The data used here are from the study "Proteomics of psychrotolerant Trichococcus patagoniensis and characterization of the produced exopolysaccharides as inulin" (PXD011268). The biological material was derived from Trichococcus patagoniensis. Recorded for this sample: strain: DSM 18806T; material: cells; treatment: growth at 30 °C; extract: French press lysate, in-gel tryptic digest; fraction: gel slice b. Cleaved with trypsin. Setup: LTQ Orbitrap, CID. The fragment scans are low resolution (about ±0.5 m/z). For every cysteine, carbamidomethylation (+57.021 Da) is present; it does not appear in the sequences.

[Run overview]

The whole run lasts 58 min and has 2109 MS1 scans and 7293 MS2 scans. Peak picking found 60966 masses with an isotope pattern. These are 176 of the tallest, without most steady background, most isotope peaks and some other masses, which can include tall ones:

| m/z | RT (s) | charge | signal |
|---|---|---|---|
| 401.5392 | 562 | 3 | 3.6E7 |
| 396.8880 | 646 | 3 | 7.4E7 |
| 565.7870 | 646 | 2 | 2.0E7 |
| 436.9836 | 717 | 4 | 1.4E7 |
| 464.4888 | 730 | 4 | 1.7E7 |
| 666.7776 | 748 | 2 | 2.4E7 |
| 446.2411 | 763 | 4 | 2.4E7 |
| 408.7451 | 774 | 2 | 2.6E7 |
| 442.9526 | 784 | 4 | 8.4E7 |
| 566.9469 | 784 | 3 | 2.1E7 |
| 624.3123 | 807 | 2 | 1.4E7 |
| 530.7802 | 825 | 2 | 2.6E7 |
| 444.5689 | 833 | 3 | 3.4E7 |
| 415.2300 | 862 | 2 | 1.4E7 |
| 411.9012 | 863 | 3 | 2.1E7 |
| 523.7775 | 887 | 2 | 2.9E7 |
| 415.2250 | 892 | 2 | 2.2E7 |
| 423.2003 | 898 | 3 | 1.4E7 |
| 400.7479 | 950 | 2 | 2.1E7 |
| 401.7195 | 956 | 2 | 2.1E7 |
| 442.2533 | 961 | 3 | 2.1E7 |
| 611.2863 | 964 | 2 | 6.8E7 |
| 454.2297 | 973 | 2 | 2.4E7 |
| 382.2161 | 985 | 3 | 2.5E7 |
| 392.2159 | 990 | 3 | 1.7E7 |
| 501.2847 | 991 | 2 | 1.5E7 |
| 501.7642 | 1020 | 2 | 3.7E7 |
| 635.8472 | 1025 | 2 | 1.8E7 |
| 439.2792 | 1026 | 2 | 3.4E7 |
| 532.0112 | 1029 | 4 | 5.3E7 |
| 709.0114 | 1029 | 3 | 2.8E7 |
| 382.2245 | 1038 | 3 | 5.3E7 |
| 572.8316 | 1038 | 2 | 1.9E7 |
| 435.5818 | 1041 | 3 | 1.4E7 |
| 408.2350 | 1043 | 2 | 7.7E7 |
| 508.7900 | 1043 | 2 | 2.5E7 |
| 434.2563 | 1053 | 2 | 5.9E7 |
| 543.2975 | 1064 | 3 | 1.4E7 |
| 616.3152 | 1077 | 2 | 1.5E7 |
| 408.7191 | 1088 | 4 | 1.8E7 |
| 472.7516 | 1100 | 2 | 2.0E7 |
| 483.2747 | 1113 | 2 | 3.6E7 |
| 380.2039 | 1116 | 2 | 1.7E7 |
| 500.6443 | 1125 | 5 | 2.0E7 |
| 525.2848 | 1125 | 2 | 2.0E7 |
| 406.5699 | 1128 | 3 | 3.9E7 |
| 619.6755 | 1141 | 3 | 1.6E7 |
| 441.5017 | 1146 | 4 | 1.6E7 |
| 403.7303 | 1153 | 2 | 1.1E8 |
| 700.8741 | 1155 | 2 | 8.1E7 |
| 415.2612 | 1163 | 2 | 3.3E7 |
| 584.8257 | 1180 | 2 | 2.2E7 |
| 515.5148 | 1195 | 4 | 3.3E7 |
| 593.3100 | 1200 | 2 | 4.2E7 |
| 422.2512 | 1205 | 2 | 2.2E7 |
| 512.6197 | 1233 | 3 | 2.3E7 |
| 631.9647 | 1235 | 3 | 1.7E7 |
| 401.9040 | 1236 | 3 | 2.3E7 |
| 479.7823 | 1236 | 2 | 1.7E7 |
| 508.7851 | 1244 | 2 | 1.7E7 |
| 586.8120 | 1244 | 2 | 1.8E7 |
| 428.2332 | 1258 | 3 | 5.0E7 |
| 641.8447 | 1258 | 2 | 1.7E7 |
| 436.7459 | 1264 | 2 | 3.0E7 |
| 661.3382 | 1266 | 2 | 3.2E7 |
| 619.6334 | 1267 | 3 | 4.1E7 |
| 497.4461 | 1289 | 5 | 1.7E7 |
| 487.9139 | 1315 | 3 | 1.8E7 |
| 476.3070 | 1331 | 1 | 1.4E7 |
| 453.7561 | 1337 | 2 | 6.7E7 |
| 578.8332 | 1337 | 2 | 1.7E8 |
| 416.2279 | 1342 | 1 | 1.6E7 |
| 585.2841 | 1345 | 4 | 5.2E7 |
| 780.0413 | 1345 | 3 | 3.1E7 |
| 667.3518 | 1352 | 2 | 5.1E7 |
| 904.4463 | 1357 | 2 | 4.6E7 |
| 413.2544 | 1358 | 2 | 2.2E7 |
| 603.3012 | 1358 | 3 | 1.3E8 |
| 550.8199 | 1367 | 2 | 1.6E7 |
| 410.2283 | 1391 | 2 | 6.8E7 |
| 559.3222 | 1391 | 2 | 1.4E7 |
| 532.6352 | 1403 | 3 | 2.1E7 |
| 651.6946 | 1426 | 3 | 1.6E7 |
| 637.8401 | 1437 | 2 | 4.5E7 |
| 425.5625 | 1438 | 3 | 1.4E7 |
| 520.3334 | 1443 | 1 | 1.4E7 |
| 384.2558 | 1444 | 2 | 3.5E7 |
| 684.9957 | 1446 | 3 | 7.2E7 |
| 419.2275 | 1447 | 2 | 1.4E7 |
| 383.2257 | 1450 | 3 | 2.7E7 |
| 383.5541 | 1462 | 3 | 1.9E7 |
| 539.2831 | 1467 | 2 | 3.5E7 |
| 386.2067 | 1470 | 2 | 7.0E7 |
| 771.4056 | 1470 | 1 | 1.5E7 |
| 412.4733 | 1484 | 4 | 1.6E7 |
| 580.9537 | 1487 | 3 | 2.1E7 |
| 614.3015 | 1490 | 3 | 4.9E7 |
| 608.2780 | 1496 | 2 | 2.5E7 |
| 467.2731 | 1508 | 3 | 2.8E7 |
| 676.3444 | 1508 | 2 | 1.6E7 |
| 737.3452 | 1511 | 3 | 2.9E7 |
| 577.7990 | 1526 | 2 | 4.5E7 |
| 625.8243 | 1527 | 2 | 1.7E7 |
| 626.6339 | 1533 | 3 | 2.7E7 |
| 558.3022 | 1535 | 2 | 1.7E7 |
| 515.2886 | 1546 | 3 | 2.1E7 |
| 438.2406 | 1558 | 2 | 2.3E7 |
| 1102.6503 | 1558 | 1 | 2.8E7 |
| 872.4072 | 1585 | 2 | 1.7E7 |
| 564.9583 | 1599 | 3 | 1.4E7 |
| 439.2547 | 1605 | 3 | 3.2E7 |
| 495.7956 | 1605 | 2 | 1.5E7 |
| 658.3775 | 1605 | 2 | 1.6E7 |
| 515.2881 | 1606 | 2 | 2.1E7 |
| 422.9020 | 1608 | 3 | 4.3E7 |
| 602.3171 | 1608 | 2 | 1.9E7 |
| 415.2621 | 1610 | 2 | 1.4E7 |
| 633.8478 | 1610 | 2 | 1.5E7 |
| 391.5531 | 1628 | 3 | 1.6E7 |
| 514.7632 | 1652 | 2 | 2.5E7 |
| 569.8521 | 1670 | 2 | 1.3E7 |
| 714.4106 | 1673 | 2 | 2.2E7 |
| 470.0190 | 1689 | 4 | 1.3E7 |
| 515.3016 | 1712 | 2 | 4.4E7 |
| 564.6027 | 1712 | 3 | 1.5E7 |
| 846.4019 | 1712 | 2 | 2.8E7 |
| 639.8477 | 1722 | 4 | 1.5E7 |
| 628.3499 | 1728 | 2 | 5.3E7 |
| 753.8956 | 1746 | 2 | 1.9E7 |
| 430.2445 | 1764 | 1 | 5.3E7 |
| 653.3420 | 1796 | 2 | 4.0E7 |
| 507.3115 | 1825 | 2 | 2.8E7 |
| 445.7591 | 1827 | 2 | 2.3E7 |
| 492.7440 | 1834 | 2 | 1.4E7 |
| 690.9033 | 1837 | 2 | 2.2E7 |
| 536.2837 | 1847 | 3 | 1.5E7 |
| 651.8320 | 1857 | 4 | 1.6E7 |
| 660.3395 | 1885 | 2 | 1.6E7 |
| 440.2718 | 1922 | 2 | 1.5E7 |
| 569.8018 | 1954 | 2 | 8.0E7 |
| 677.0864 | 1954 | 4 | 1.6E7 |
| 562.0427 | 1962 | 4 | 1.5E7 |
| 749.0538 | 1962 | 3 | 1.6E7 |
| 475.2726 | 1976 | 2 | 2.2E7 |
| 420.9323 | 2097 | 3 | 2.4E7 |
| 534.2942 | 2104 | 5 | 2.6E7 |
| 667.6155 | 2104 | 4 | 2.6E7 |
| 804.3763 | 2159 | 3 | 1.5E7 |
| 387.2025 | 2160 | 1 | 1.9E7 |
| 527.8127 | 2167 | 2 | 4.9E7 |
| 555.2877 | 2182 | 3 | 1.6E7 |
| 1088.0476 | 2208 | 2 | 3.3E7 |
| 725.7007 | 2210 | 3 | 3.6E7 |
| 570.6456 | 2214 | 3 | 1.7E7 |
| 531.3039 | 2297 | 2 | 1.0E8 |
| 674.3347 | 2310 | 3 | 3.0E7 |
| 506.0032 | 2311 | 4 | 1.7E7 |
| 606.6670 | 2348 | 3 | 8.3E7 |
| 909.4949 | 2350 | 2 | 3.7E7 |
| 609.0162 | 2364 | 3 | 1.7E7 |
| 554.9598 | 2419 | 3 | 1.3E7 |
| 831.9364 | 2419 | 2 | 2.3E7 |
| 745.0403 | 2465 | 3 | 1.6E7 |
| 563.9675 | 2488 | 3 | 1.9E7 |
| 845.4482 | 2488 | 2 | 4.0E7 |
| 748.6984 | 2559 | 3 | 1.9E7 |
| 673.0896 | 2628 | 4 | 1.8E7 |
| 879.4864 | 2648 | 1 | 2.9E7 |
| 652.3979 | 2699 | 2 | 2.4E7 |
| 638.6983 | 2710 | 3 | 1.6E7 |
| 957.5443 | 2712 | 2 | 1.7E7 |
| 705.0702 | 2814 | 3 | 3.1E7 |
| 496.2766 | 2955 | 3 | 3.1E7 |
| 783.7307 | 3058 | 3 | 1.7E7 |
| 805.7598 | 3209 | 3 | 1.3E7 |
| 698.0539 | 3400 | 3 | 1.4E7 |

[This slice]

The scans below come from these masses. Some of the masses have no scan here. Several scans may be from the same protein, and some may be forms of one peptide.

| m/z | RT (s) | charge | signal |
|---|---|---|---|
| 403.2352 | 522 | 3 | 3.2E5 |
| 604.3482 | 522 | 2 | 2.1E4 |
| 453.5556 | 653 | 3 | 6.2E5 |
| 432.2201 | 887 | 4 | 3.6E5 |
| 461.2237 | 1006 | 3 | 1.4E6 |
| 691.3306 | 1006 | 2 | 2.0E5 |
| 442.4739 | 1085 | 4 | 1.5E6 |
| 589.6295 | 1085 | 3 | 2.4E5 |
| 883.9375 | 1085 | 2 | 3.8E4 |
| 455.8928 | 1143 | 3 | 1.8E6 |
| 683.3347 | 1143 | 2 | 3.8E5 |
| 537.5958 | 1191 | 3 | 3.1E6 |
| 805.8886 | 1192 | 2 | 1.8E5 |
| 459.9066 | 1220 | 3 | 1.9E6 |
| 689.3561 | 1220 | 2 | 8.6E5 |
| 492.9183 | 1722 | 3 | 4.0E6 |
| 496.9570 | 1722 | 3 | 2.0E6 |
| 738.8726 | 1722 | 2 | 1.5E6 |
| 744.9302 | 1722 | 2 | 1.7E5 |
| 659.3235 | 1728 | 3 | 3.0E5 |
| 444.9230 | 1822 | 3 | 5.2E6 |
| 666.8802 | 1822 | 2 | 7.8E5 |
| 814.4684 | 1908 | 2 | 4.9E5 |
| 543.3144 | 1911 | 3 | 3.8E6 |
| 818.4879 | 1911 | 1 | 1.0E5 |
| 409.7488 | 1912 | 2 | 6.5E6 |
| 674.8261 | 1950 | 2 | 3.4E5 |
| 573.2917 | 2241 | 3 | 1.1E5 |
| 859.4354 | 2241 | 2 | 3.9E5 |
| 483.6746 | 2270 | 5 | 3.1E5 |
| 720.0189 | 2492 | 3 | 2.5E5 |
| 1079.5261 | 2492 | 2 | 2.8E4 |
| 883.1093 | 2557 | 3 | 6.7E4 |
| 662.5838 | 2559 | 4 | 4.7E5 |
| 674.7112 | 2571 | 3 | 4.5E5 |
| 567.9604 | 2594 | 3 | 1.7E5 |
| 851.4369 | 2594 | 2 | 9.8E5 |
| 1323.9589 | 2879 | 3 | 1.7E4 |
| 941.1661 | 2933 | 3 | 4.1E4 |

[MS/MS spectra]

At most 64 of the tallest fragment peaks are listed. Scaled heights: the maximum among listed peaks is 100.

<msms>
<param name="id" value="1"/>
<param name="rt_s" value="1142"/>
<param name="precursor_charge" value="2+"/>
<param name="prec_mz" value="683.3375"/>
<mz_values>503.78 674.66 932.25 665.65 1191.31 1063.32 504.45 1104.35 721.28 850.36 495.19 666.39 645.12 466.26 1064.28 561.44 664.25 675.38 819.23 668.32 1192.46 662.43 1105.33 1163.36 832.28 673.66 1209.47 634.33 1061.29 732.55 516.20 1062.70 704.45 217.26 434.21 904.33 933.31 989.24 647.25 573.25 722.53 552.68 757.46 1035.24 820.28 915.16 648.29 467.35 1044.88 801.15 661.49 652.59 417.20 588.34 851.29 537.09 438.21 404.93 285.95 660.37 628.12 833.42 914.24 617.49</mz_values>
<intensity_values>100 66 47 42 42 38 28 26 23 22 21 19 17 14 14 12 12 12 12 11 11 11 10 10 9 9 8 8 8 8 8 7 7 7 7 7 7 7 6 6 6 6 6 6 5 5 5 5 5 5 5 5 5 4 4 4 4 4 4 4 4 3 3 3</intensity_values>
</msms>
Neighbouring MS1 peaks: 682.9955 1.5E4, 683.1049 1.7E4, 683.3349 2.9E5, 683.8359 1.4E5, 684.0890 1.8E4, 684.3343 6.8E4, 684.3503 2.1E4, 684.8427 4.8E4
Rank 1: MIDRESSLMQR, probability 99%
Ion assignments: 434.21 is y3, 634.33 is y5, 721.28 is y6, 850.36 is y7, 503.78 is y8++, 561.44 is y9++, 516.20 is b4, 645.12 is b5, 819.23 is b7, 932.25 is b8, 1063.32 is b9, 1191.31 is b10, 285.95 is y2-NH3, 832.28 is y7-H2O, 989.24 is y8-NH3, 1104.35 is y9-NH3, 628.12 is b5-NH3, 801.15 is b7-H2O, 914.24 is b8-H2O, 904.33 is a8, 1163.36 is a10, 674.66 is prec-H2O++, 820.28 is b7 M+1, 833.42 is y7-H2O M+1, 851.29 is y7 M+1, 933.31 is b8 M+1, 1064.28 is b9 M+1, 1105.33 is y9-NH3 M+1, 1192.46 is b10 M+1

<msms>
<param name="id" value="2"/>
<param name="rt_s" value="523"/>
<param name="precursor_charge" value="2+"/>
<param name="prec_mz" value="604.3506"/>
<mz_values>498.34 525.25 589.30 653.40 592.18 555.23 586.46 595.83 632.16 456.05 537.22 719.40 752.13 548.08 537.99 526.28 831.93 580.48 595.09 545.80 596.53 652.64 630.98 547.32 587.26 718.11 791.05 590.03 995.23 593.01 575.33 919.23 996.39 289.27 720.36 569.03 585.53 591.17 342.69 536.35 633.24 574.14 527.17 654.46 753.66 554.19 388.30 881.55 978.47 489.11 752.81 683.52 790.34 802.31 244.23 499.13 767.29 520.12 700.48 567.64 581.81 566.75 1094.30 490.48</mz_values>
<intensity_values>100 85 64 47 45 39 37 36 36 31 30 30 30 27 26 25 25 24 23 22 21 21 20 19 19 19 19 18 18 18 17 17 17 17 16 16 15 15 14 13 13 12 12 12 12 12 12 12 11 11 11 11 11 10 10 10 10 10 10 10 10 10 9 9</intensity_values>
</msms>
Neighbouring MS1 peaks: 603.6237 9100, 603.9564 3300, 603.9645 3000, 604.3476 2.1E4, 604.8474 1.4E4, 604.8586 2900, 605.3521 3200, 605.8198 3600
Rank 1: IVNEVKHVNR, probability 99%
Ion assignments: 289.27 is y2, 388.30 is y3, 525.25 is y4, 653.40 is y5, 752.13 is y6, 881.55 is y7, 498.34 is y8++, 456.05 is b4, 555.23 is b5, 683.52 is b6, 978.47 is y8-NH3, 537.22 is b5-H2O, 802.31 is b7-H2O, 526.28 is y4 M+1, 654.46 is y5 M+1

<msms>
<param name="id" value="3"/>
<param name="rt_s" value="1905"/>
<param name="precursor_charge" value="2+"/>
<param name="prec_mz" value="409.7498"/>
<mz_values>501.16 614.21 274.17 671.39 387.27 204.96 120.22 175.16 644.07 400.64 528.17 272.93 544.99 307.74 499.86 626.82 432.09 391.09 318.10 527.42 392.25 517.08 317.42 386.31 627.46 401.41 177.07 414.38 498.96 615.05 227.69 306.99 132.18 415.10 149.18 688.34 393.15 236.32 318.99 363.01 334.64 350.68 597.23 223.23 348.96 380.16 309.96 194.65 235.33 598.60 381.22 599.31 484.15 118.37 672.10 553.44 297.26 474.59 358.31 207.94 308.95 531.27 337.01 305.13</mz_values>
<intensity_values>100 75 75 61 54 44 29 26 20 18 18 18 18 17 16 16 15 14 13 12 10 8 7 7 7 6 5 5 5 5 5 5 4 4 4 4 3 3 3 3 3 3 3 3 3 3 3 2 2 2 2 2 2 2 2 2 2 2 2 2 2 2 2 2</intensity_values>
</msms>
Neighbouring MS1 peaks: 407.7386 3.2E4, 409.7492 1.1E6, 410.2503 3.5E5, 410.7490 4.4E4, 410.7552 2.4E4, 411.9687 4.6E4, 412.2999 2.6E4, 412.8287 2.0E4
Rank 1: FGLNIVR, probability 99%
Ion assignments: 175.16 is y1, 274.17 is y2, 387.27 is y3, 501.16 is y4, 614.21 is y5, 307.74 is y5++, 671.39 is y6, 204.96 is b2, 318.10 is b3, 432.09 is b4, 544.99 is b5, 644.07 is b6, 484.15 is y4-NH3, 597.23 is y5-NH3, 415.10 is b4-NH3, 528.17 is b5-NH3, 177.07 is a2, 400.64 is prec-H2O++, 615.05 is y5 M+1

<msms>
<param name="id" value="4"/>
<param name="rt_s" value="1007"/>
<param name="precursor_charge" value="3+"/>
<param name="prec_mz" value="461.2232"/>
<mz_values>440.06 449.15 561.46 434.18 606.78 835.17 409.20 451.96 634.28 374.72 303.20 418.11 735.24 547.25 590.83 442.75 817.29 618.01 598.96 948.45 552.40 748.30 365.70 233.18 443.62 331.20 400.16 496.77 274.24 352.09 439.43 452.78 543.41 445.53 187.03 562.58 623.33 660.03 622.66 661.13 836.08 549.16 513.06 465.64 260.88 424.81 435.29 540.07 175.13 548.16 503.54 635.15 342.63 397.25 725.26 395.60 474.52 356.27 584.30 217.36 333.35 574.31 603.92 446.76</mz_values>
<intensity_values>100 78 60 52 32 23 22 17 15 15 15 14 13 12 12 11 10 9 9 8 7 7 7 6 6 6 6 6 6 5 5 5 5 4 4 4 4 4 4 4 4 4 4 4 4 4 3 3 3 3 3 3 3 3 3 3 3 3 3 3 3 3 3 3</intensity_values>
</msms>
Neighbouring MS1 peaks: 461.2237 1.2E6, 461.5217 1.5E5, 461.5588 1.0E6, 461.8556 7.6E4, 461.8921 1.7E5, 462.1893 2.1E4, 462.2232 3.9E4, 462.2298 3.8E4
Relative to scan 1, the neutral mass is about 15.99 Da heavier. The peaks in common include that scan's y3, y5 and y9++. Moved by the same mass: that scan's b8 to 948.45.
Rank 1: M[+15.9949]IDRESSLMQR, probability 99%
Ion assignments: 175.13 is y1, 303.20 is y2, 434.18 is y3, 547.25 is y4, 634.28 is y5, 561.46 is y9++, 618.01 is y10++, 331.20 is b5++, 748.30 is b6, 418.11 is b7++, 948.45 is b8, 817.29 is b7-H2O, 409.20 is b7-H2O++, 233.18 is a2, 374.72 is b6++ or y9+++, 435.29 is y3 M+1, 548.16 is y4 M+1, 635.15 is y5 M+1

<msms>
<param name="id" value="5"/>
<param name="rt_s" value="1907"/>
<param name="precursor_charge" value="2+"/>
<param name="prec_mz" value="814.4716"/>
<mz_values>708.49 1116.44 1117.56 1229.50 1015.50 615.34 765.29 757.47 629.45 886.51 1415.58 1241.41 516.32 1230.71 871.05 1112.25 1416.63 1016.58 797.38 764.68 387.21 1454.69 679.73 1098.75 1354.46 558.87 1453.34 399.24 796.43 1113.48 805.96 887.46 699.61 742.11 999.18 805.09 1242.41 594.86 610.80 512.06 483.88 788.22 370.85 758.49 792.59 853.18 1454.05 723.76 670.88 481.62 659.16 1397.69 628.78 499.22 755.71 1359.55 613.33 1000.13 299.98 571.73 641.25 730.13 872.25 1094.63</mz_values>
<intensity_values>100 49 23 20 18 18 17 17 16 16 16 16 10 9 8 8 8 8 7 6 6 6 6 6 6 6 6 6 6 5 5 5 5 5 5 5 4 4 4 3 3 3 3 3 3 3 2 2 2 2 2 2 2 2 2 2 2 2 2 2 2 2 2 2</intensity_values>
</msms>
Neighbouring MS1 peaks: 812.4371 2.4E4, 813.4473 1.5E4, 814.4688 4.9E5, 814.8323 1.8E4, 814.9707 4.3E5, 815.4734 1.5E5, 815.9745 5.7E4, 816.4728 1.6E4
Rank 1: VIGEITEEKLEIVR, probability 99%
Ion assignments: 387.21 is y3, 516.32 is y4, 629.45 is y5, 757.47 is y6, 886.51 is y7, 1015.50 is y8, 1116.44 is y9, 558.87 is y9++, 1229.50 is y10, 615.34 is y10++, 679.73 is y11++, 1415.58 is y12, 708.49 is y12++, 765.29 is y13++, 399.24 is b4, 512.06 is b5, 613.33 is b6, 742.11 is b7, 999.18 is b9, 1112.25 is b10, 1241.41 is b11, 1354.46 is b12, 1397.69 is y12-H2O, 853.18 is b8-H2O, 758.49 is y6 M+1, 887.46 is y7 M+1, 1000.13 is b9 M+1, 1016.58 is y8 M+1, 1117.56 is y9 M+1, 1242.41 is b11 M+1, 1416.63 is y12 M+1

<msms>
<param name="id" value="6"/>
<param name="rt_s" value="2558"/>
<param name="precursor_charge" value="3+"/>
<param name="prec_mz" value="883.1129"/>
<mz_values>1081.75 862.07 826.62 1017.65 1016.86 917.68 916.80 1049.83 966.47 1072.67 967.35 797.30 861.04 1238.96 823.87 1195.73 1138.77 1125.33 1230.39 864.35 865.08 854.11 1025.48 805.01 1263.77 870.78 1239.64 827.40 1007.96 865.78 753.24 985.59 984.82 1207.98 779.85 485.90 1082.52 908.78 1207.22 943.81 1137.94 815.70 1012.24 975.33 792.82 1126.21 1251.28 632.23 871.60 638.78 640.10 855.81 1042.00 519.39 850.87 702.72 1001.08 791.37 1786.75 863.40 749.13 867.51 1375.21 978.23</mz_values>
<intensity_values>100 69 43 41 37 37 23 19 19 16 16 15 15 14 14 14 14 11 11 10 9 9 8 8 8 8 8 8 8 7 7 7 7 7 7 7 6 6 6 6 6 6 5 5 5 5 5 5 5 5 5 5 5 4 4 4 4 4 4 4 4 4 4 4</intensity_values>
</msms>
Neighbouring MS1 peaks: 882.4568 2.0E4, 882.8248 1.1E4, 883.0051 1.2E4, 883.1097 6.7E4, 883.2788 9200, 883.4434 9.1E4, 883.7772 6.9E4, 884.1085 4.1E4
Rank 1: GLSDIETVWM[+15.9949]SHGDKITEIPAGFK, probability 99%
Ion assignments: 519.39 is y5, 632.23 is y6, 862.07 is y8, 823.87 is y15++, 916.80 is y16++, 966.47 is y17++, 1016.86 is y18++, 1081.75 is y19++, 1137.94 is y20++, 1195.73 is y21++, 1238.96 is y22++, 826.62 is y22+++, 864.35 is y23+++, 1251.28 is b23++, 1072.67 is y19-H2O++, 1230.39 is y22-H2O++, 797.30 is b8-H2O or y21+++

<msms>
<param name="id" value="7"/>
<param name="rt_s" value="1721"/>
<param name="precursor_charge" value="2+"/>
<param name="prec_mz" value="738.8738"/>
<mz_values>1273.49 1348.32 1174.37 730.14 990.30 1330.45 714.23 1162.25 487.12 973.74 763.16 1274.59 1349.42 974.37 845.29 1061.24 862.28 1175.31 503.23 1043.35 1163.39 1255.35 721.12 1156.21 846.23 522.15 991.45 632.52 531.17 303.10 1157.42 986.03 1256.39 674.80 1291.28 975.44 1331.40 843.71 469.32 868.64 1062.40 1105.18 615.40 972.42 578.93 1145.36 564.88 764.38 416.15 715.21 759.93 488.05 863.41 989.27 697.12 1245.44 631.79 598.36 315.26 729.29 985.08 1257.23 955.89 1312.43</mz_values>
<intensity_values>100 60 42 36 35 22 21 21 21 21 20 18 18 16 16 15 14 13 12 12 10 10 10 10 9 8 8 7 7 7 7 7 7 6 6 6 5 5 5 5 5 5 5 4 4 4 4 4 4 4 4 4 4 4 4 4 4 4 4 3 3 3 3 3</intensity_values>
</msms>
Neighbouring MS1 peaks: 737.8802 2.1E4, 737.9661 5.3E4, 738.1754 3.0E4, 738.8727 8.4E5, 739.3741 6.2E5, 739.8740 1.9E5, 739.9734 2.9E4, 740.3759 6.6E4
Rank 1: KGEGDQVMESLVGK, probability 99%
Ion assignments: 303.10 is y3, 416.15 is y4, 503.23 is y5, 763.16 is y7, 862.28 is y8, 990.30 is y9, 1162.25 is y11, 1348.32 is y13, 674.80 is y13++, 487.12 is b5, 714.23 is b7, 845.29 is b8, 974.37 is b9, 1061.24 is b10, 1174.37 is b11, 1273.49 is b12, 1330.45 is b13, 972.42 is y9-H2O, 1145.36 is y11-NH3, 697.12 is b7-NH3, 1043.35 is b10-H2O, 1156.21 is b11-H2O, 1255.35 is b12-H2O, 1312.43 is b13-H2O, 1245.44 is a12, 730.14 is prec-H2O++, 488.05 is b5 M+1, 715.21 is b7 M+1, 846.23 is b8 M+1, 863.41 is y8 M+1, 975.44 is b9 M+1, 991.45 is y9 M+1, 1062.40 is b10 M+1, 1163.39 is y11 M+1, 1175.31 is b11 M+1, 1274.59 is b12 M+1, 1349.42 is y13 M+1

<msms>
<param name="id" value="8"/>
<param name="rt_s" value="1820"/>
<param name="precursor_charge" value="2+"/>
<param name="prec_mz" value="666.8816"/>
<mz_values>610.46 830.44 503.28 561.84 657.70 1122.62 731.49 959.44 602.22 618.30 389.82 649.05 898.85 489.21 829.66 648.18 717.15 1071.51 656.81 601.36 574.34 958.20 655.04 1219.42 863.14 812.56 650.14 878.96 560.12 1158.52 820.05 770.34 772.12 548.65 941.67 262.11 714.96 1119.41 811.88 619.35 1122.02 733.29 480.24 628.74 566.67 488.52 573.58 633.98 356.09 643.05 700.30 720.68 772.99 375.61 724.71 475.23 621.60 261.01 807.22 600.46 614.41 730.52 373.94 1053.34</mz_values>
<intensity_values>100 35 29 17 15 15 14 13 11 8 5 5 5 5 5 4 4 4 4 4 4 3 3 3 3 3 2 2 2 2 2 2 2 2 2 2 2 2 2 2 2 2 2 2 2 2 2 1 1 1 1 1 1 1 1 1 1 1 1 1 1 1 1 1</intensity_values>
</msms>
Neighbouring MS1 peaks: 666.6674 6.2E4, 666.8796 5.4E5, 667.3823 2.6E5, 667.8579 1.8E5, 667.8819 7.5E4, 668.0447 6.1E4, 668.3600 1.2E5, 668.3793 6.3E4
Rank 1: IPYEVLDKISR, probability 99%
Ion assignments: 262.11 is y2, 618.30 is y5, 731.49 is y6, 830.44 is y7, 959.44 is y8, 1122.62 is y9, 561.84 is y9++, 1219.42 is y10, 610.46 is y10++, 602.22 is b5, 1071.51 is b9, 1158.52 is b10, 574.34 is a5, 503.28 is y4 or b4, 657.70 is prec-H2O++, 619.35 is y5 M+1

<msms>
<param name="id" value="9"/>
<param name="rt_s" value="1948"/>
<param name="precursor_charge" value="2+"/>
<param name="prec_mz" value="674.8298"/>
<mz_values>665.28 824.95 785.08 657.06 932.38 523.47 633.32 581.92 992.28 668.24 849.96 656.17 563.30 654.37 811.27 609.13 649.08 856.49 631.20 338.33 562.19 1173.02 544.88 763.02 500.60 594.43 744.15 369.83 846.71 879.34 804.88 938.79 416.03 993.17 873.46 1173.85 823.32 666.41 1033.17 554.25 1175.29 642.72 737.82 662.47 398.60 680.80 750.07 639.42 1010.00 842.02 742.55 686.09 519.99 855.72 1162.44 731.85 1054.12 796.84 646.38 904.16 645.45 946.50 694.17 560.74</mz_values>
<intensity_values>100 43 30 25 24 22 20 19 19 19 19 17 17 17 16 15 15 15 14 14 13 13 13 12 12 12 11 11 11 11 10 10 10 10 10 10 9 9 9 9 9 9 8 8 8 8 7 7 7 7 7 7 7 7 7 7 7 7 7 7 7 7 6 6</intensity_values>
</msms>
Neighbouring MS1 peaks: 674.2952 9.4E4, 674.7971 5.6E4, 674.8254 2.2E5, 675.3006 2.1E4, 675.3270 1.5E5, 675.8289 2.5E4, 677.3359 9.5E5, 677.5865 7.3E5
Rank 1: GEGDQVMESLVGK, probability 90%
Ion assignments: 1162.44 is y11, 581.92 is y11++, 646.38 is y12++

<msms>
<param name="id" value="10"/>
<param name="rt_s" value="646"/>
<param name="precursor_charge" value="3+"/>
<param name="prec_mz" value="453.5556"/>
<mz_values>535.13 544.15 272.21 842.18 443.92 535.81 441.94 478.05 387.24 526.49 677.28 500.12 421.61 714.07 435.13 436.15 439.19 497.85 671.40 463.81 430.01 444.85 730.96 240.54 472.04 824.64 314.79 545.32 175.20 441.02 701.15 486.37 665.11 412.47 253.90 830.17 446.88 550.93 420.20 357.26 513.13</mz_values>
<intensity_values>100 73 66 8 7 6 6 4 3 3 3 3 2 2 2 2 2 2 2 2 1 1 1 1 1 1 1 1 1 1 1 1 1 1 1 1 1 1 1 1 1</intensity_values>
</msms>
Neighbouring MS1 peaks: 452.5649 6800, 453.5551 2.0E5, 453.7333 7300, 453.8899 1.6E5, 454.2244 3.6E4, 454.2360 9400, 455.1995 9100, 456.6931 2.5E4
Rank 1: QEEKTDQIDPR, probability 99%
Ion assignments: 272.21 is y2, 500.12 is y4, 544.15 is b9++, 535.13 is b9-H2O++

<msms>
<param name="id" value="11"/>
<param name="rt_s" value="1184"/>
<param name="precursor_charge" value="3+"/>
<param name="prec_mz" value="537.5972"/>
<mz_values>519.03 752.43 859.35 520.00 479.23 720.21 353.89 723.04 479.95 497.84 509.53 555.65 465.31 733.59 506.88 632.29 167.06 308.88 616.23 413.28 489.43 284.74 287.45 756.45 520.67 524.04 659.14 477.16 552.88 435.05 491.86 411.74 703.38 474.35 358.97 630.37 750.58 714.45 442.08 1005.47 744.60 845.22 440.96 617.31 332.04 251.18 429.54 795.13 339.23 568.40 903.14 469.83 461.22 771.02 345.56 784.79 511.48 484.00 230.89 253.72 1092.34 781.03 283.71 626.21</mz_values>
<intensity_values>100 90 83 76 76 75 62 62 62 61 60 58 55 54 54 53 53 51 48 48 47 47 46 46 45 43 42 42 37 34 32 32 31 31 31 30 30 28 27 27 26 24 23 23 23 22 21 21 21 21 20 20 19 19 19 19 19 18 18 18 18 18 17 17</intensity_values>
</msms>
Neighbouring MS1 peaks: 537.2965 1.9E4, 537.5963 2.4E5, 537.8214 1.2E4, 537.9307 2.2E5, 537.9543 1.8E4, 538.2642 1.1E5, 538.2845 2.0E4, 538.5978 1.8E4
Rank 1: FM[+15.9949]DKLTGVSDPEQK, probability 90%
Ion assignments: 251.18 is y4++, 616.23 is y5, 703.38 is y6, 859.35 is y8, 659.14 is y12++, 752.43 is b6, 555.65 is b10++, 617.31 is y5 M+1

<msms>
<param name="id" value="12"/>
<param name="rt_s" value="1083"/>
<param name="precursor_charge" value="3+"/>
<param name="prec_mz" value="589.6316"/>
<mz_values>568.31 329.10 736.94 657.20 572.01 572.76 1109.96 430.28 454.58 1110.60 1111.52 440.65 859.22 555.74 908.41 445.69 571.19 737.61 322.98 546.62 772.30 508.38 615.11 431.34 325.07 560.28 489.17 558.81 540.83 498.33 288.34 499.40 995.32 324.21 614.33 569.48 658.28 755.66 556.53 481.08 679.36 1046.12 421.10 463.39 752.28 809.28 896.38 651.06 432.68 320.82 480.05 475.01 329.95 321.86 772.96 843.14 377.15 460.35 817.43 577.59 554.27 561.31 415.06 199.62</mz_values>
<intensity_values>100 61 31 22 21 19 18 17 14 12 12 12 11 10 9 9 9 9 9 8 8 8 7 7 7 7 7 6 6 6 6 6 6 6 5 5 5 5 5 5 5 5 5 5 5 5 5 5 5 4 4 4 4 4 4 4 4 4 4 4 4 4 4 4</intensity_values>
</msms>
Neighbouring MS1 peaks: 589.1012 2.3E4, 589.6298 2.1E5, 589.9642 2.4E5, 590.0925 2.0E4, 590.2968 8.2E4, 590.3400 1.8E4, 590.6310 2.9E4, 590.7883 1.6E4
Compared with scan 11, the neutral mass is about 156.10 Da heavier. The peaks in common include scan 11's b6 and b10++. Shifted by that mass, divided by the ion's charge: scan 11's y4++ to 329.10 (y5++ here), y5 to 772.30 (y6 here), y6 to 859.22 (y7 here), y12++ to 736.94 (y13++ here).
Rank 1: FM[+15.9949]DKLTGVSDPEQKR, probability 99%
Ion assignments: 560.28 is y4, 657.20 is y5, 329.10 is y5++, 772.30 is y6, 859.22 is y7, 430.28 is y7++, 508.38 is y9++, 558.81 is y10++, 679.36 is y12++, 736.94 is y13++, 752.28 is b6, 809.28 is b7, 908.41 is b8, 454.58 is b8++, 995.32 is b9, 498.33 is b9++, 1110.60 is b10, 555.74 is b10++, 445.69 is b8-H2O++, 546.62 is b10-H2O++, 658.28 is y5 M+1

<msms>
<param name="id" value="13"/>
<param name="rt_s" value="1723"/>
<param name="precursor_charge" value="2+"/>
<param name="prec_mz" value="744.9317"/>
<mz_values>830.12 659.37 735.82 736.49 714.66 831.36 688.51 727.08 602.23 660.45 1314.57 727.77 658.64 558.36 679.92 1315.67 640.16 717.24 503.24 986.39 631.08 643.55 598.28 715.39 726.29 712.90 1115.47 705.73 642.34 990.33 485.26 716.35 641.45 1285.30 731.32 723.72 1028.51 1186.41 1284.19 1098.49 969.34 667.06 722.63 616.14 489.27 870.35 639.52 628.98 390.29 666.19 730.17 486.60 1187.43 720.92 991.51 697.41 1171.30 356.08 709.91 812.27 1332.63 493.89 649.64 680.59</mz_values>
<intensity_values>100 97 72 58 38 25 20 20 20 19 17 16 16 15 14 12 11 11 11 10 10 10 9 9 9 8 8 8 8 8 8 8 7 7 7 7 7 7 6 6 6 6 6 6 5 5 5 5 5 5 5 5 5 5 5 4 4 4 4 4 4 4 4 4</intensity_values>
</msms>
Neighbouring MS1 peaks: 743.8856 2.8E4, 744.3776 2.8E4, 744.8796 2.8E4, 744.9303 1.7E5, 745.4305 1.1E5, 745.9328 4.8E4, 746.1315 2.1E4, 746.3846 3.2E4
Compared with scan 8, the neutral mass is about 156.10 Da heavier. The peaks in common include that scan's b5. Shifted by that mass, divided by the ion's charge: that scan's b10 to 1314.57 (b11 here), y7 to 986.39 (y8 here), y8 to 1115.47 (y9 here), y9++ to 640.16 (y10++ here), y10++ to 688.51 (y11++ here).
Rank 1: IPYEVLDKISRR, probability 99%
Ion assignments: 659.37 is y5, 986.39 is y8, 493.89 is y8++, 1115.47 is y9, 558.36 is y9++, 640.16 is y10++, 688.51 is y11++, 503.24 is b4, 602.23 is b5, 715.39 is b6, 830.12 is b7, 1314.57 is b11, 641.45 is y5-H2O, 642.34 is y5-NH3, 870.35 is y7-NH3, 1098.49 is y9-NH3, 356.08 is b3-H2O, 697.41 is b6-H2O, 812.27 is b7-H2O, 735.82 is prec-H2O++, 660.45 is y5 M+1, 1315.67 is b11 M+1

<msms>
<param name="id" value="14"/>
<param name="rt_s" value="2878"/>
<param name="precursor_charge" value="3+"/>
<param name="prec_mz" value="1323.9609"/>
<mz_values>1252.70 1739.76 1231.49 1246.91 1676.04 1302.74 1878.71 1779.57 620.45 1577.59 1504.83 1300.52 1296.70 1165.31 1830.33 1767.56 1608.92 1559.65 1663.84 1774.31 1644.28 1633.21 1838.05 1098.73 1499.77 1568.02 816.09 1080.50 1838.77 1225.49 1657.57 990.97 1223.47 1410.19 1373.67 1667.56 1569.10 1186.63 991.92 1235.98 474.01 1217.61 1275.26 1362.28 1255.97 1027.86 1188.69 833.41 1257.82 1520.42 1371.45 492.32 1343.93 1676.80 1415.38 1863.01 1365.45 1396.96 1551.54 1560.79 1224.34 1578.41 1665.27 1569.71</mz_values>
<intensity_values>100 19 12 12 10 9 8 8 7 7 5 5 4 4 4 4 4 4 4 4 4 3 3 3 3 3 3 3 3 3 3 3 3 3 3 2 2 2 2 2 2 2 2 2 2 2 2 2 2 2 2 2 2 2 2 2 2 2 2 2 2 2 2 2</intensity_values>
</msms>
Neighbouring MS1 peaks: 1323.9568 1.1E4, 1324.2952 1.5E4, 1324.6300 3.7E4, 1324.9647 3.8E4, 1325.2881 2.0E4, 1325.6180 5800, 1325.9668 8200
Rank 1: none found

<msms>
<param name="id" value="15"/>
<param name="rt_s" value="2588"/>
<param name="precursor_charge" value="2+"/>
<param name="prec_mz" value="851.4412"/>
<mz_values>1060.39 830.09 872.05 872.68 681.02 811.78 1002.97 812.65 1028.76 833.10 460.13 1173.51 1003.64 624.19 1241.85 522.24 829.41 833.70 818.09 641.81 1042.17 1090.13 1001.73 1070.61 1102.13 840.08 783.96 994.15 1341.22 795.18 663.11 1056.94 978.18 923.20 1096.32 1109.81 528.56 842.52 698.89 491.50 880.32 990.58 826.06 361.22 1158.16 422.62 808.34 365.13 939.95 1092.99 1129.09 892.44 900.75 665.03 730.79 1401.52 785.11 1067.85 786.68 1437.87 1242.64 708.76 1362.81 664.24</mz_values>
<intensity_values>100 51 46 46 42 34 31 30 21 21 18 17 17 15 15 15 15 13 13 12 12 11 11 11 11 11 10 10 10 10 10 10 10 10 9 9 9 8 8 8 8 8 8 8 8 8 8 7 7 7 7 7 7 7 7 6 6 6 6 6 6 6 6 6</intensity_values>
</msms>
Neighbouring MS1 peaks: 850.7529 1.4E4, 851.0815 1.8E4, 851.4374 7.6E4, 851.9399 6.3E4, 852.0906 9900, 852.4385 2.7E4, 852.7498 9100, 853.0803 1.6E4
Rank 1: ELGTQLGMPDSIVWR, probability 99%
Ion assignments: 361.22 is y2, 460.13 is y3, 872.05 is y7, 1060.39 is y9, 1173.51 is y10, 786.68 is y14++, 830.09 is b8, 1042.17 is b10, 624.19 is b6-H2O, 842.52 is prec-H2O++

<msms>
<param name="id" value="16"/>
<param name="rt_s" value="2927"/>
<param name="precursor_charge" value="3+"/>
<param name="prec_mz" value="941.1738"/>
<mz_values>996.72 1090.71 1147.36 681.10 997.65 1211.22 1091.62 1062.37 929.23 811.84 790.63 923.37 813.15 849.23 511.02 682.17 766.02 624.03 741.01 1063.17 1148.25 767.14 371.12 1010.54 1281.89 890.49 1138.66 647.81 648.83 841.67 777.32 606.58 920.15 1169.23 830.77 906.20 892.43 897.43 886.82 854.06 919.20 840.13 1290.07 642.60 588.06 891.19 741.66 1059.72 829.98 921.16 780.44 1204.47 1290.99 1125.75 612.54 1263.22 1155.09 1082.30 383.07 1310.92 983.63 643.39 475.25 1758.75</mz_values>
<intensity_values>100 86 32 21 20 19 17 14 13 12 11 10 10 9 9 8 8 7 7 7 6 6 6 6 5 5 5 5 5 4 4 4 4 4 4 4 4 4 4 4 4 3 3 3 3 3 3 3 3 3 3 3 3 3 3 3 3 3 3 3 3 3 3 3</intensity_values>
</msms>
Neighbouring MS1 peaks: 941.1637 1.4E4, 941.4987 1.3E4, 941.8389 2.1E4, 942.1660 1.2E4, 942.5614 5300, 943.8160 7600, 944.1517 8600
Rank 1: ELGTQLGMPDSIVWRQPFPGPGLGIR, probability 99%
Ion assignments: 612.54 is y6, 1010.54 is y10, 1138.66 is y11, 741.01 is y13++, 790.63 is y14++, 890.49 is y16++, 996.72 is y18++, 1062.37 is y19++, 1090.71 is y20++, 1147.36 is y21++, 1211.22 is y22++

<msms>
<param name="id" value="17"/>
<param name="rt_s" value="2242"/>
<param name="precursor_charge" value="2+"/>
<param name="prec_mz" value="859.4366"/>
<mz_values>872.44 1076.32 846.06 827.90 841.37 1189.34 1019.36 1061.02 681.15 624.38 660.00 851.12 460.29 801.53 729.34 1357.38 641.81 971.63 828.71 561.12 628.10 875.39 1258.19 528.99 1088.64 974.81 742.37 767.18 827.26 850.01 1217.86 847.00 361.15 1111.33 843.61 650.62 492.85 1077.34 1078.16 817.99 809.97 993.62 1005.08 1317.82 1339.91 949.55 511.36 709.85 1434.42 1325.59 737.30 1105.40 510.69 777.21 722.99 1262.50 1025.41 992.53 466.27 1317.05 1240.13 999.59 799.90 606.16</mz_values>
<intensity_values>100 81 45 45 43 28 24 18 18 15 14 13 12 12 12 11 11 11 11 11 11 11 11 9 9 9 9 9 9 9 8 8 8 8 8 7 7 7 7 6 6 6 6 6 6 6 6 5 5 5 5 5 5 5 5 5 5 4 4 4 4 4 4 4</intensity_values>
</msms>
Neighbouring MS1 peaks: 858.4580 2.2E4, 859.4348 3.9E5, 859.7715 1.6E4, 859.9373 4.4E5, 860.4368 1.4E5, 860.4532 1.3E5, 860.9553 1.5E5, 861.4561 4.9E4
Relative to scan 15, this peptide measures about 15.99 Da heavier. Recurring here: that scan's y2 and y7. Shifted by that mass: scan 15's b8 to 846.06, y9 to 1076.32, y10 to 1189.34.
Rank 1: ELGTQLGM[+15.9949]PDSIVWR, probability 99%
Ion assignments: 361.15 is y2, 660.00 is y5, 872.44 is y7, 1019.36 is y8, 1076.32 is y9, 1189.34 is y10, 709.85 is y12++, 528.99 is b5, 846.06 is b8, 1258.19 is b12, 1357.38 is b13, 729.34 is y13-H2O++, 681.15 is b7-H2O, 850.01 is prec-H2O++, 847.00 is b8 M+1, 1077.34 is y9 M+1

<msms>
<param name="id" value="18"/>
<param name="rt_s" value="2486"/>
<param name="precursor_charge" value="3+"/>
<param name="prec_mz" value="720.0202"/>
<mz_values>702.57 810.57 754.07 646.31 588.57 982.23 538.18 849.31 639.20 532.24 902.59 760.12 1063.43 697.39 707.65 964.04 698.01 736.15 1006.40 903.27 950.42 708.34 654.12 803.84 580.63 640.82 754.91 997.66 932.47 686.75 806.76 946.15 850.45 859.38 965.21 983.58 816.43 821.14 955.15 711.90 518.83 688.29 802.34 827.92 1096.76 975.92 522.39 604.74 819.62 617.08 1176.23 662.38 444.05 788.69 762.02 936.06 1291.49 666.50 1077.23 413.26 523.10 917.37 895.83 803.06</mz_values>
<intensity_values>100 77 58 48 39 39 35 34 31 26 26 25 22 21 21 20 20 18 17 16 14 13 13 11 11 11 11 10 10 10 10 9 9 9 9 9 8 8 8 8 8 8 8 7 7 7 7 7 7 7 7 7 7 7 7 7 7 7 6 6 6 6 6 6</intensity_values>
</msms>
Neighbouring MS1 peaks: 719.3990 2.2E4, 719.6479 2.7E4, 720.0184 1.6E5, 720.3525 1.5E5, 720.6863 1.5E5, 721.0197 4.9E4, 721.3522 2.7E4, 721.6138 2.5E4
Rank 1: EYGRSDIEILDLDTPM[+15.9949]FK, probability 99%
Ion assignments: 538.18 is y4, 639.20 is y5, 754.07 is y6, 982.23 is y8, 604.74 is y10++, 708.34 is b6, 821.14 is b7, 950.42 is b8, 1063.43 is b9, 532.24 is b9++, 588.57 is b10++, 1291.49 is b11, 646.31 is b11++, 702.57 is b12++, 760.12 is b13++, 810.57 is b14++, 859.38 is b15++, 849.31 is y7-H2O, 895.83 is y15-H2O++, 997.66 is b17-H2O++, 754.91 is y6 M+1, 850.45 is y7-H2O M+1

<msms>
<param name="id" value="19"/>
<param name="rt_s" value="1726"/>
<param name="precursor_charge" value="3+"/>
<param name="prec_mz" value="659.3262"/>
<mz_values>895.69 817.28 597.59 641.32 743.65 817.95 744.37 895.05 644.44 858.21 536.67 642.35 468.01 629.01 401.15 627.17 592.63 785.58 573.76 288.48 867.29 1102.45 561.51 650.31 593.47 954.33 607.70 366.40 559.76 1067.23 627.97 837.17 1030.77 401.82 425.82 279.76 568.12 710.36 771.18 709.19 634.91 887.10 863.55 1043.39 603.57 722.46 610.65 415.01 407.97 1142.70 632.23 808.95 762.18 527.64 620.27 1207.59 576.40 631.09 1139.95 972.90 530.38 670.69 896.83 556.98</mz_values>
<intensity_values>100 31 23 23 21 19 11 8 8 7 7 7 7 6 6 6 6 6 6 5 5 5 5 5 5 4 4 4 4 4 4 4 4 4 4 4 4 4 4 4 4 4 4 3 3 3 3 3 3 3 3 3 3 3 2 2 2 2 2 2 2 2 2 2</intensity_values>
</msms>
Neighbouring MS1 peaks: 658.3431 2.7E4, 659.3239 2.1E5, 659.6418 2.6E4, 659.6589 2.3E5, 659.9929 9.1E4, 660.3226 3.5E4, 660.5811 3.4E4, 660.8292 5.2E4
Rank 1: SVGVM[+15.9949]GDGRTYDYTIGIR, probability 99%
Ion assignments: 722.46 is y6, 743.65 is y13++, 817.28 is y14++, 895.69 is y16++, 597.59 is y16+++

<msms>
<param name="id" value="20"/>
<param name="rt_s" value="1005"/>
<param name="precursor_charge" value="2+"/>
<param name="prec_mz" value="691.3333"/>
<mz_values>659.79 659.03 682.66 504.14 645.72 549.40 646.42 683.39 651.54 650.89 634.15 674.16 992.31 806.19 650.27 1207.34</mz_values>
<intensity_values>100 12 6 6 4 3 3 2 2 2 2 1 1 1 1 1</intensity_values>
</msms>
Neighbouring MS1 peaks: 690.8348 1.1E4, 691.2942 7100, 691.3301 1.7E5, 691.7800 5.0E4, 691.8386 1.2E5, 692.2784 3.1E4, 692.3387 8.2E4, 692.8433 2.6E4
Rank 1: M[+15.9949]IDRESSLMQR, probability 65%; MIDRESSLM[+15.9949]QR, probability 25%
Ion assignments (first sequence): nothing assigned

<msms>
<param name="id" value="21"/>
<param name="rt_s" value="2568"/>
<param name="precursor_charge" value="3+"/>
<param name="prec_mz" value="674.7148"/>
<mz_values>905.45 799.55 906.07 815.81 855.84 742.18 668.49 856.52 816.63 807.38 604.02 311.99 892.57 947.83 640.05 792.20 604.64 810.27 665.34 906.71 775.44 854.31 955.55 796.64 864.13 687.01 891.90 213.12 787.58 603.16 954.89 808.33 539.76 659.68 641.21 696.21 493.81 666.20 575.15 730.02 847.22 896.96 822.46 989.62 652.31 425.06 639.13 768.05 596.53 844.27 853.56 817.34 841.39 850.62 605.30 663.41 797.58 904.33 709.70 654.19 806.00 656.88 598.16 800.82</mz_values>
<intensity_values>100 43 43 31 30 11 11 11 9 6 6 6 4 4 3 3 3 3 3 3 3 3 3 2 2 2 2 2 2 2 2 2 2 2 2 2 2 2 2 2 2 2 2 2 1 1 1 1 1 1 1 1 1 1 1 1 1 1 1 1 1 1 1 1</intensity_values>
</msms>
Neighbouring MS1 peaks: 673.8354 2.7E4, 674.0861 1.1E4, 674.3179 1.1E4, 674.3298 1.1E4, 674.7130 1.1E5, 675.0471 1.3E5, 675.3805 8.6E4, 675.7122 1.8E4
Rank 1: IVVLDFGSQYNQLITRR, probability 99%
Ion assignments: 640.05 is y10++, 668.49 is y11++, 742.18 is y12++, 799.55 is y13++, 855.84 is y14++, 905.45 is y15++, 954.89 is y16++, 213.12 is b2

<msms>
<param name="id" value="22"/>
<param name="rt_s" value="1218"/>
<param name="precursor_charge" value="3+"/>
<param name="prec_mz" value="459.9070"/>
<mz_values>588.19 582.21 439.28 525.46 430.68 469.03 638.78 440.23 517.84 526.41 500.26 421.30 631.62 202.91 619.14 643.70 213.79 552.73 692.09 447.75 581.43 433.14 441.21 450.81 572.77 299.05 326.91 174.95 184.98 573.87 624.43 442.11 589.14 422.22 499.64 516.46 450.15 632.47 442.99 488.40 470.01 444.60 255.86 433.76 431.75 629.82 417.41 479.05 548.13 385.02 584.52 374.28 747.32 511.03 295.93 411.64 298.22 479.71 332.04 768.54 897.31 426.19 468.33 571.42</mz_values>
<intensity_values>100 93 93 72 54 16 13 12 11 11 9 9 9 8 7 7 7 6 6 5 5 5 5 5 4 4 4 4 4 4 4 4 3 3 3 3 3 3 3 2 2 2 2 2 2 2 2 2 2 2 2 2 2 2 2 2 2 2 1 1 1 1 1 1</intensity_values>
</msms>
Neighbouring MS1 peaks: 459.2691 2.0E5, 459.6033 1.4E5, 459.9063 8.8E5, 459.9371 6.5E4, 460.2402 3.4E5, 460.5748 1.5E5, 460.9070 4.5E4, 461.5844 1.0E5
Rank 1: TTAEDIKAMGNVK, probability 99%
Ion assignments: 619.14 is y6, 430.68 is y8++, 488.40 is y9++, 552.73 is y10++, 588.19 is y11++, 638.78 is y12++, 202.91 is b2, 517.84 is b5, 184.98 is b2-H2O, 174.95 is a2

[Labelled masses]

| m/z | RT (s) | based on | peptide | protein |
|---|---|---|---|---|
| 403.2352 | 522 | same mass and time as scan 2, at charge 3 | IVNEVKHVNR | guaA |
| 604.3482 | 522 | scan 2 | IVNEVKHVNR | guaA |
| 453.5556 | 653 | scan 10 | QEEKTDQIDPR | Nucleic acid-binding protein (A0A2T5IR17) |
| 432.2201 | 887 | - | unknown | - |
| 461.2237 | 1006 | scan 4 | M[+15.9949]IDRESSLMQR | Nucleic acid-binding protein (A0A2T5IR17) |
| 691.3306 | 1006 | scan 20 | M[+15.9949]IDRESSLMQR (site uncertain) | Nucleic acid-binding protein (A0A2T5IR17) |
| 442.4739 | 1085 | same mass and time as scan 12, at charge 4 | FM[+15.9949]DKLTGVSDPEQKR | guaA |
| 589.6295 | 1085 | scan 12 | FM[+15.9949]DKLTGVSDPEQKR | guaA |
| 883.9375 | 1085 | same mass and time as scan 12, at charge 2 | FM[+15.9949]DKLTGVSDPEQKR | guaA |
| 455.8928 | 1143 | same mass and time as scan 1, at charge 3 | MIDRESSLMQR | Nucleic acid-binding protein (A0A2T5IR17) |
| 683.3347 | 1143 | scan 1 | MIDRESSLMQR | Nucleic acid-binding protein (A0A2T5IR17) |
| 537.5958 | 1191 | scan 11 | FM[+15.9949]DKLTGVSDPEQK | guaA |
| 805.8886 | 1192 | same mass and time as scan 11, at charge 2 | FM[+15.9949]DKLTGVSDPEQK | guaA |
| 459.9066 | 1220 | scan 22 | TTAEDIKAMGNVK | guaA |
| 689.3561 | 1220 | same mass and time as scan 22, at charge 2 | TTAEDIKAMGNVK | guaA |
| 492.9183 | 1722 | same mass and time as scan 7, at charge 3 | KGEGDQVMESLVGK | guaA |
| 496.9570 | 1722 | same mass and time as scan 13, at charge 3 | IPYEVLDKISRR | guaA |
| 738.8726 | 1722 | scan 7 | KGEGDQVMESLVGK | guaA |
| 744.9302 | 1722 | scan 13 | IPYEVLDKISRR | guaA |
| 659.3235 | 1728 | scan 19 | SVGVM[+15.9949]GDGRTYDYTIGIR | guaA |
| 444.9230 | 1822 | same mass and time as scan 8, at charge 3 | IPYEVLDKISR | guaA |
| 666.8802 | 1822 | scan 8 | IPYEVLDKISR | guaA |
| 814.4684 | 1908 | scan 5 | VIGEITEEKLEIVR | guaA |
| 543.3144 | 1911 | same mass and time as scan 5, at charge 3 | VIGEITEEKLEIVR | guaA |
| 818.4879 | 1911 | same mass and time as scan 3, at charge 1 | FGLNIVR | guaA |
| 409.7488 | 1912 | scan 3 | FGLNIVR | guaA |
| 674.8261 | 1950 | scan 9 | GEGDQVMESLVGK | guaA |
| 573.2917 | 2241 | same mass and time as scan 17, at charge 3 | ELGTQLGM[+15.9949]PDSIVWR | guaA |
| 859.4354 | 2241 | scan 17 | ELGTQLGM[+15.9949]PDSIVWR | guaA |
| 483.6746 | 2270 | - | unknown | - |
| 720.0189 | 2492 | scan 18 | EYGRSDIEILDLDTPM[+15.9949]FK | guaA |
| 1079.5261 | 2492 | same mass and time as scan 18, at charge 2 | EYGRSDIEILDLDTPM[+15.9949]FK | guaA |
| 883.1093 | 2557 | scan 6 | GLSDIETVWM[+15.9949]SHGDKITEIPAGFK | guaA |
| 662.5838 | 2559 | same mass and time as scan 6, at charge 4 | GLSDIETVWM[+15.9949]SHGDKITEIPAGFK | guaA |
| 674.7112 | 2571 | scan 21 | IVVLDFGSQYNQLITRR | guaA |
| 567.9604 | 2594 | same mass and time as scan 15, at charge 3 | ELGTQLGMPDSIVWR | guaA |
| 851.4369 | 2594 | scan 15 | ELGTQLGMPDSIVWR | guaA |
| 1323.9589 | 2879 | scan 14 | unknown | - |
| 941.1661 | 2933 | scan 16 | ELGTQLGMPDSIVWRQPFPGPGLGIR | guaA |

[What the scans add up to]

- Scans 1, 4, 10 and 20: 2 peptides of Nucleic acid-binding protein (C8U37_101108, A0A2T5IR17). These scans cover residues 40-50 and 179-189 of its 204 residues.
- Scans 2, 3, 5, 6, 7, 8, 9, 11, 12, 13, 15, 16, 17, 18, 19, 21 and 22: 16 peptides of GMP synthase [glutamine-hydrolyzing] (guaA, A0A2T5IMV0). These scans cover residues 11-27, 42-54, 109-150, 262-282, 289-303, 378-417, 448-465 and 480-501 of its 517 residues.